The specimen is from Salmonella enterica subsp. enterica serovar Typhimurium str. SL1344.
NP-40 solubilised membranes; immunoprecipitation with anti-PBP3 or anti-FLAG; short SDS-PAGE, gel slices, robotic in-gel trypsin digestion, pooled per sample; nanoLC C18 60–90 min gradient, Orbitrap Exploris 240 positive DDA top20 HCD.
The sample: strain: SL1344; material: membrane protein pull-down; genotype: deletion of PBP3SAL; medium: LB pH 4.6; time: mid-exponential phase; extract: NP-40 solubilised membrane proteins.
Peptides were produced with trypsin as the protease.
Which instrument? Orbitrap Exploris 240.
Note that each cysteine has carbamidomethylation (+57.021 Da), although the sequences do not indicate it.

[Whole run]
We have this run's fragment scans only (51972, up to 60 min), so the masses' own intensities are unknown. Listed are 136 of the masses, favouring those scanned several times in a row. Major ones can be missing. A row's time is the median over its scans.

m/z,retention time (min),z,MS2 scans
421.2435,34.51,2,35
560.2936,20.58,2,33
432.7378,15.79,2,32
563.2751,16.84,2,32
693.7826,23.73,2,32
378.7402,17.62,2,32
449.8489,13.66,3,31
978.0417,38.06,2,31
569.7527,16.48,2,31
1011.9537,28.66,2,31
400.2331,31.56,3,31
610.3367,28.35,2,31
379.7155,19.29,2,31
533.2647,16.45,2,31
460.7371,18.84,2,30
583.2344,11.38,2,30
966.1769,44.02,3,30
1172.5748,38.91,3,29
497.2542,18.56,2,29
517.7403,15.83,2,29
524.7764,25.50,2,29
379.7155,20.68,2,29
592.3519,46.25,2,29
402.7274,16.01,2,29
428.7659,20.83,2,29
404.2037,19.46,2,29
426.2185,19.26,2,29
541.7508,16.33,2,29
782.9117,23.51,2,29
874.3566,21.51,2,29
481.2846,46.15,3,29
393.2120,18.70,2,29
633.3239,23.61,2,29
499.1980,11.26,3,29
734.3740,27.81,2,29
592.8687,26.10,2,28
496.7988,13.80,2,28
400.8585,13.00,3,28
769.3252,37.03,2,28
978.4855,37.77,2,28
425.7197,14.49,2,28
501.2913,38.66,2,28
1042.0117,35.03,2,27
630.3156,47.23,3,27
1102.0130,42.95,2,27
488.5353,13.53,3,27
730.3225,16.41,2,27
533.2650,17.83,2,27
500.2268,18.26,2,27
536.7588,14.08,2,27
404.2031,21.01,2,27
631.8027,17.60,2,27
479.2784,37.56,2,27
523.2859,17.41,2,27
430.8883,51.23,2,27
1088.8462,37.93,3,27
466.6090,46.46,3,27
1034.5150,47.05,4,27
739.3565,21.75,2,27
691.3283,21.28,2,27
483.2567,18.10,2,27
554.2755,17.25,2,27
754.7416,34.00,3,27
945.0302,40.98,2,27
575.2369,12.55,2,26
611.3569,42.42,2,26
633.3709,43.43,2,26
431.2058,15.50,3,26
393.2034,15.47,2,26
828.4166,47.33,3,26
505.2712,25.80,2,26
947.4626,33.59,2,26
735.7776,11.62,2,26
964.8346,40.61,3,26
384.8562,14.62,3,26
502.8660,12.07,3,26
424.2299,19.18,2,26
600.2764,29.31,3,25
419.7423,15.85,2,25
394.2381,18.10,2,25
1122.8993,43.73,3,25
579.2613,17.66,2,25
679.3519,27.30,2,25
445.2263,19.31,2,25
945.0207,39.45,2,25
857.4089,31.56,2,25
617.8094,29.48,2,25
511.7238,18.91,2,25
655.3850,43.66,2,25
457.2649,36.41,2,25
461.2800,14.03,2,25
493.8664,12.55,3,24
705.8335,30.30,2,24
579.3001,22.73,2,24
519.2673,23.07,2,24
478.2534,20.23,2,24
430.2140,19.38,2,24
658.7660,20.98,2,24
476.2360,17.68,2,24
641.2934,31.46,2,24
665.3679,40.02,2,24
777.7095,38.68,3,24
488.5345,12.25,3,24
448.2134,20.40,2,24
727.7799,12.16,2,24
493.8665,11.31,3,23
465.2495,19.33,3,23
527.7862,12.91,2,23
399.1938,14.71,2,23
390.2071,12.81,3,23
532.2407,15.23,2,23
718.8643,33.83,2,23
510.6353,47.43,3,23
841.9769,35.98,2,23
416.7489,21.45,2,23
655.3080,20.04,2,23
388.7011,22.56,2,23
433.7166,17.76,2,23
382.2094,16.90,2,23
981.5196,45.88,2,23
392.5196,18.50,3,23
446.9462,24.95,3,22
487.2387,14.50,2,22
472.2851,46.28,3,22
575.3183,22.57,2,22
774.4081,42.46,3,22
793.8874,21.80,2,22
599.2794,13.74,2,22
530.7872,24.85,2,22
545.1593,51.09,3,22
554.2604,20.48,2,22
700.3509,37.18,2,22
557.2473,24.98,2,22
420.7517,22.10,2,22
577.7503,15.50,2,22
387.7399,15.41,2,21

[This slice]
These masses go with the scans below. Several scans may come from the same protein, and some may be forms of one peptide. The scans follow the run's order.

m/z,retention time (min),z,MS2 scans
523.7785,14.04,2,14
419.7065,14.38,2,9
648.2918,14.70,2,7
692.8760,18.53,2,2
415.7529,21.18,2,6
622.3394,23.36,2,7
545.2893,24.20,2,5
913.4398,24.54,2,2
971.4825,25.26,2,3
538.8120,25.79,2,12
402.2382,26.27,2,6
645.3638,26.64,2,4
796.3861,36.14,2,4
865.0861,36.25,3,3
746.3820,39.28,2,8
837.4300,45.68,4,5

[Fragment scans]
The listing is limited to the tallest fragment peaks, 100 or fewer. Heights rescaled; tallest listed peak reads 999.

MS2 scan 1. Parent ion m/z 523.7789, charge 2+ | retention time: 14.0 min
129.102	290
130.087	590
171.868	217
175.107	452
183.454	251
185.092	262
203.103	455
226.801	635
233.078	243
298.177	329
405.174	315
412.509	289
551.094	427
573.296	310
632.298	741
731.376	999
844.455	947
Annotation: y6 at 632.298, y7 at 731.376, y8 at 844.455, b2 at 203.103, y1-H2O at 129.102, y1-NH3 at 130.087, b2-H2O at 185.092, b3-H2O at 298.177, a2 at 175.107
Call: TTLVNNDAAK
Confidence: 0.90
Source protein: DUF945 domain-containing protein (G1W59_14060, A0A718SFM1)

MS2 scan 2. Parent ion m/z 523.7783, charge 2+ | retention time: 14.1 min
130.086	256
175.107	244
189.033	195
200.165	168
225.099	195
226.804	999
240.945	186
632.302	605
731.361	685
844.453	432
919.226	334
Same precursor as scan 1 and at about the same time. Recurring here: scan 1's y6, y7 and y8.
Annotation: y6 at 632.302, y7 at 731.361, y8 at 844.453, y1-NH3 at 130.086, a2 at 175.107
Call: TTLVNNDAAK
Confidence: 0.90
Source protein: DUF945 domain-containing protein (G1W59_14060, A0A718SFM1)

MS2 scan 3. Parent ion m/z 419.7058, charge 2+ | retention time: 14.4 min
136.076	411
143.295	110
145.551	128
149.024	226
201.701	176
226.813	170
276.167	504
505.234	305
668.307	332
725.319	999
Annotation: y2 at 276.167, y5 at 505.234, y6 at 668.307, y7 at 725.319, imm. Y at 136.076
Call: IGYGGDTR
Confidence: 0.99
Source protein: DUF945 domain-containing protein (G1W59_14060, A0A718SFM1)

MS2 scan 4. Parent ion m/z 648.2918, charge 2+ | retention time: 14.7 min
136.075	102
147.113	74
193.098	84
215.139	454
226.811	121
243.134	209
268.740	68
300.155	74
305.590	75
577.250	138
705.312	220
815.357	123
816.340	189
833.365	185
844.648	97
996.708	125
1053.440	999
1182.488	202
Annotation: y1 at 147.113, y5 at 577.250, y6 at 705.312, y7 at 833.365, y9 at 1053.440, y10 at 1182.488, b2 at 243.134, b3 at 300.155, y7-H2O at 815.357, b7-H2O at 816.340, a2 at 215.139, imm. Y at 136.075
Call: LEGYQQDDAEK
Confidence: 0.99
Source protein: DUF945 domain-containing protein (G1W59_14060, A0A718SFM1)

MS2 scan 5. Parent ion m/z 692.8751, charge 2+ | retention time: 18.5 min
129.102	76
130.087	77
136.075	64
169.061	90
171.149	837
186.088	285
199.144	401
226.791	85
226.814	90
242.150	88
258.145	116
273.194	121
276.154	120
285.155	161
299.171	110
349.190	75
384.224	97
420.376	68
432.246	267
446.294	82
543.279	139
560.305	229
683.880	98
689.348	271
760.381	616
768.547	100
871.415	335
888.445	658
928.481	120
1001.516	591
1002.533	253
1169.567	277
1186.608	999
Annotation: y2 at 276.154, y4 at 432.246, y5 at 560.305, y6 at 689.348, y7 at 760.381, y8 at 888.445, y9 at 1001.516, y11 at 1186.608, b2 at 199.144, b4 at 384.224, y1-H2O at 129.102, y1-NH3 at 130.087, y2-H2O at 258.145, y5-NH3 at 543.279, y8-NH3 at 871.415, y11-NH3 at 1169.567, a2 at 171.149, GQ internal at 186.088, QL internal at 242.150, VGQ internal at 285.155, GQL internal at 299.171
Call: VVGQLQAEQGVEK
Confidence: 0.99
Source protein: Cell division protein FtsX (ftsX, A0A718UYM2)

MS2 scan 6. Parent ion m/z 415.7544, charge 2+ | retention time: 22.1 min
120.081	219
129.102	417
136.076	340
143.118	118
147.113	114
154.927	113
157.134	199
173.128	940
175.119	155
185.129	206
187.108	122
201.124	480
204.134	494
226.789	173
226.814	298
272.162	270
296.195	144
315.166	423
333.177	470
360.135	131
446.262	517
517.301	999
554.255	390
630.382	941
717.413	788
Annotation: y1 at 147.113, y2 at 204.134, y3 at 333.177, y4 at 446.262, y5 at 517.301, y6 at 630.382, y7 at 717.413, b2 at 201.124, y1-H2O at 129.102, y2-NH3 at 187.108, y3-H2O at 315.166, b3-H2O at 296.195, a2 at 173.128, IA-CO internal at 157.134, IA internal at 185.129, SIA internal at 272.162
Call: LSIAIEGK
Confidence: 0.99
Source protein: DUF945 domain-containing protein (G1W59_14060, A0A718SFM1)

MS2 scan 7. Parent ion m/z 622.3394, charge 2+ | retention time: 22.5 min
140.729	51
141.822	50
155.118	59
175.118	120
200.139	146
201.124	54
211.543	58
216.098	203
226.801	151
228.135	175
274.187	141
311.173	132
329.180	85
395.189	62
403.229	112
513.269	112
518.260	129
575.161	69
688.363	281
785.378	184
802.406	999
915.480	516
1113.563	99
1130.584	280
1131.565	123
Annotation: y1 at 175.118, y2 at 274.187, y3 at 403.229, y4 at 518.260, y6 at 688.363, y7 at 802.406, y8 at 915.480, y10 at 1130.584, b2 at 201.124, b3 at 329.180, y7-NH3 at 785.378, y9-H2O^2 at 513.269, y10-NH3 at 1113.563, b3-H2O at 311.173, IN-CO internal at 200.139, SQ internal at 216.098, IN internal at 228.135
Call: ISQINGIDEVR
Confidence: 0.99
Source protein: Cell division protein FtsX (ftsX, A0A718UYM2)

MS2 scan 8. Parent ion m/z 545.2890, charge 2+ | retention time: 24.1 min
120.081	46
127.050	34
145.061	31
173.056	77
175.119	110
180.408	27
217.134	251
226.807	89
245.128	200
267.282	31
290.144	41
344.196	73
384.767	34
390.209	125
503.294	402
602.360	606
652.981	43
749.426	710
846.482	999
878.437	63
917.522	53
Annotation: y1 at 175.119, y3 at 390.209, y4 at 503.294, y5 at 602.360, y6 at 749.426, y7 at 846.482, y8 at 917.522, b2 at 173.056, a2 at 145.061, PF-CO internal at 217.134, PF internal at 245.128, PFV internal at 344.196, imm. F at 120.081
Call: GDAPFVINTR
Confidence: 0.99
Source protein: DUF945 domain-containing protein (G1W59_14060, A0A718SFM1)

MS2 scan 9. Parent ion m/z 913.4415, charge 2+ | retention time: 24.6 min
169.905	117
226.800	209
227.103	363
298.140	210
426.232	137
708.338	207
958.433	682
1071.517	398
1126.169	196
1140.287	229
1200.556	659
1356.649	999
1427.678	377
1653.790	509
Annotation: y5 at 708.338, y7 at 958.433, y8 at 1071.517, y9 at 1200.556, y11 at 1356.649, y12 at 1427.678, y14 at 1653.790, PE internal at 227.103, APE internal at 298.140
Call: TAPEAGVELSYQNYQR
Confidence: 0.90
Source protein: DUF945 domain-containing protein (G1W59_14060, A0A718SFM1)

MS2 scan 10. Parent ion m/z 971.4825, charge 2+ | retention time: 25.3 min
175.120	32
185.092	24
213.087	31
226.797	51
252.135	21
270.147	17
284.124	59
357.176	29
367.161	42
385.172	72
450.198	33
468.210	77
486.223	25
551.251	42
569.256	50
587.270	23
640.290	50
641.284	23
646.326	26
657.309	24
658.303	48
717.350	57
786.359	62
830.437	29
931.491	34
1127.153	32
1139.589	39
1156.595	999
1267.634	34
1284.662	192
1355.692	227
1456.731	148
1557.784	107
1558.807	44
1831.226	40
Annotation: y1 at 175.120, y5 at 646.326, y6 at 717.350, y7 at 830.437, y8 at 931.491, y10 at 1156.595, y11 at 1284.662, y12 at 1355.692, y13 at 1456.731, y14 at 1557.784, b2 at 213.087, b3 at 284.124, b4 at 385.172, b5 at 486.223, b6 at 587.270, b7 at 658.303, b8 at 786.359, y10-NH3 at 1139.589, y11-NH3 at 1267.634, b4-H2O at 367.161, b5-H2O at 468.210, b6-H2O at 569.256, b7-H2O at 640.290, a2 at 185.092, a4 at 357.176, PAT-H2O internal at 252.135, PAT internal at 270.147
Call: DPATTTAQPQTLAQEVDR
Confidence: 0.99
Source protein: DUF945 domain-containing protein (G1W59_14060, A0A718SFM1)

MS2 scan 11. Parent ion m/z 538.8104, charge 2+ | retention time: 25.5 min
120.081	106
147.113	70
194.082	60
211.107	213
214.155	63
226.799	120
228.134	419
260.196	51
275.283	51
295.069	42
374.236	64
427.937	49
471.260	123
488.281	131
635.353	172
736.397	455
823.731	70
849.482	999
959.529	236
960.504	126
Annotation: y1 at 147.113, y2 at 260.196, y3 at 374.236, y4 at 488.281, y5 at 635.353, y6 at 736.397, y7 at 849.482, b2 at 228.134, y4-NH3 at 471.260, y8-H2O at 959.529, y8-NH3 at 960.504, b2-NH3 at 211.107, imm. F at 120.081
Call: VQLTFNNLK
Confidence: 0.99
Source protein: DUF945 domain-containing protein (G1W59_14060, A0A718SFM1)

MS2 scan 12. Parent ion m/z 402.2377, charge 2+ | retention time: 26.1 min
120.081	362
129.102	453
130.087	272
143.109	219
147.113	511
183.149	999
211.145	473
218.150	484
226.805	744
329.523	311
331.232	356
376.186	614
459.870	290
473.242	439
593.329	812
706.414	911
Annotation: y1 at 147.113, y2 at 218.150, y3 at 331.232, y5 at 593.329, y6 at 706.414, b2 at 211.145, b4 at 473.242, y1-H2O at 129.102, y1-NH3 at 130.087, a2 at 183.149, LFD internal at 376.186, imm. F at 120.081
Call: PLFDIAK
Confidence: 0.98
Source protein: DUF945 domain-containing protein (G1W59_14060, A0A718SFM1)

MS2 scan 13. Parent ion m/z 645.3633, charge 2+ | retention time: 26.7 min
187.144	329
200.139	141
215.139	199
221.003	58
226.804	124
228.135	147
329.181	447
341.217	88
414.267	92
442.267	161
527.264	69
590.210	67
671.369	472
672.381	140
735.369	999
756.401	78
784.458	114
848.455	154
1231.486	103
Annotation: y7 at 735.369, y8 at 848.455, b2 at 215.139, b3 at 329.181, b4 at 442.267, y7-CH4SO at 671.369, y8-CH4SO at 784.458, a2 at 187.144, LN-CO internal at 200.139, LN internal at 228.135, LNL internal at 341.217
Call: TLNLIPSM(ox)ASVK
Confidence: 0.90
Source protein: DUF945 domain-containing protein (G1W59_14060, A0A718SFM1)

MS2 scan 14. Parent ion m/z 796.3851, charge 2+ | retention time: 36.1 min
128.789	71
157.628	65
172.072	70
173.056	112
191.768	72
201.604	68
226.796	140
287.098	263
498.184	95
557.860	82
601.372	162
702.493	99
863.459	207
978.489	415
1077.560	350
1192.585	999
Annotation: y5 at 601.372, y7 at 863.459, y8 at 978.489, y9 at 1077.560, y10 at 1192.585, b2 at 173.056, b3 at 287.098, b5-NH3 at 498.184, GN internal at 172.072
Call: DGNIDVDFDDVVIR
Confidence: 0.99
Source protein: NAD(P) transhydrogenase subunit alpha (pntA, A0A718V1J8)

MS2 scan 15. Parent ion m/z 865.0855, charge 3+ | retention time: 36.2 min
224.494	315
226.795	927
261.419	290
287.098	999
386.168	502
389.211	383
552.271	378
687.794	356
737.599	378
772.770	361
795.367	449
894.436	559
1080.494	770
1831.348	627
Annotation: y3 at 389.211, y4 at 552.271, y6 at 795.367, y7 at 894.436, y9 at 1080.494, b3 at 287.098, b4 at 386.168
Call: DGNVVSLSGEAQSGLVDAVNEYNQK
Confidence: 0.90
Source protein: DUF945 domain-containing protein (G1W59_14060, A0A718SFM1)

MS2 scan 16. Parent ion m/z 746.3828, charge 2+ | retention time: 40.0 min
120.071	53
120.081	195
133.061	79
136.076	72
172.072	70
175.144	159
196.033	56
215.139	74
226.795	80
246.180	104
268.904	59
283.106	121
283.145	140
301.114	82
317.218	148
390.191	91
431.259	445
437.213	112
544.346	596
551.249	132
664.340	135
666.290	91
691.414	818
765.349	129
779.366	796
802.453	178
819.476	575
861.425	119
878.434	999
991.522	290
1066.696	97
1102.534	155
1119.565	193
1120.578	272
Annotation: -
Call: no reliable match

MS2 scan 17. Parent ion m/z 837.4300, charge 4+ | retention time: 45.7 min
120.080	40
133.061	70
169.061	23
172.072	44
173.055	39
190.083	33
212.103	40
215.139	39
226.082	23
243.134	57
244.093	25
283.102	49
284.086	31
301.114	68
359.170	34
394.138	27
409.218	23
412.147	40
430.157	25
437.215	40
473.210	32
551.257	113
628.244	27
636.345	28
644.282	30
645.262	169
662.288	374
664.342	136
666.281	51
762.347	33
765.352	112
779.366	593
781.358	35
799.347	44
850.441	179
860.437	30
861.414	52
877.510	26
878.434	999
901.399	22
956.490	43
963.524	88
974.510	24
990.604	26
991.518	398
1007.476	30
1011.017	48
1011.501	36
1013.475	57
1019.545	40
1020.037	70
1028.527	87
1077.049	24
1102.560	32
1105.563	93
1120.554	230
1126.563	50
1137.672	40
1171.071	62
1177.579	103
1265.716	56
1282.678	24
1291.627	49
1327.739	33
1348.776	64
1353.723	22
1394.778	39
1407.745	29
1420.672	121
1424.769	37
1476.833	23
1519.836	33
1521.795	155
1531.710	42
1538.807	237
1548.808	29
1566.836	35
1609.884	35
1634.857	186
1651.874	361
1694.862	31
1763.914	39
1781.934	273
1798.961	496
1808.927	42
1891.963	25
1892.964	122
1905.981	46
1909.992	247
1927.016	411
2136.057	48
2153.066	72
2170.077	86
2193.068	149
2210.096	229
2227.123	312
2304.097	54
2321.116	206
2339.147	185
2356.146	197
Annotation: -
Call: unassigned

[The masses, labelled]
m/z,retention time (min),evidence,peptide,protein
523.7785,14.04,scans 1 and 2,TTLVNNDAAK,DUF945 domain-containing protein (A0A718SFM1)
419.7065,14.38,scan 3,IGYGGDTR,DUF945 domain-containing protein (A0A718SFM1)
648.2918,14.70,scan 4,LEGYQQDDAEK,DUF945 domain-containing protein (A0A718SFM1)
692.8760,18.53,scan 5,VVGQLQAEQGVEK,ftsX
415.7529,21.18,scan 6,LSIAIEGK,DUF945 domain-containing protein (A0A718SFM1)
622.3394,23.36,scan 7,ISQINGIDEVR,ftsX
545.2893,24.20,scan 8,GDAPFVINTR,DUF945 domain-containing protein (A0A718SFM1)
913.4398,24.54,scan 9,TAPEAGVELSYQNYQR,DUF945 domain-containing protein (A0A718SFM1)
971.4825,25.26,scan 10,DPATTTAQPQTLAQEVDR,DUF945 domain-containing protein (A0A718SFM1)
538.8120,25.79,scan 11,VQLTFNNLK,DUF945 domain-containing protein (A0A718SFM1)
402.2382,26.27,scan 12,PLFDIAK,DUF945 domain-containing protein (A0A718SFM1)
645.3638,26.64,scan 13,TLNLIPSM(ox)ASVK,DUF945 domain-containing protein (A0A718SFM1)
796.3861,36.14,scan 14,DGNIDVDFDDVVIR,pntA
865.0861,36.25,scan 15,DGNVVSLSGEAQSGLVDAVNEYNQK,DUF945 domain-containing protein (A0A718SFM1)
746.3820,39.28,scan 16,unassigned,-
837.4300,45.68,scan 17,unassigned,-

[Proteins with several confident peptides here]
- Scans 1, 2, 3, 4, 6, 8, 9, 10, 11, 12, 13 and 15: 11 peptides of DUF945 domain-containing protein (G1W59_14060, A0A718SFM1). These scans cover residues 47-62, 108-154, 185-218, 242-249, 380-397 and 423-433 of its 502 residues.
- Scans 5 and 7: 2 peptides of Cell division protein FtsX (ftsX, A0A718UYM2). These scans cover residues 126-138 and 194-204 of its 351 residues.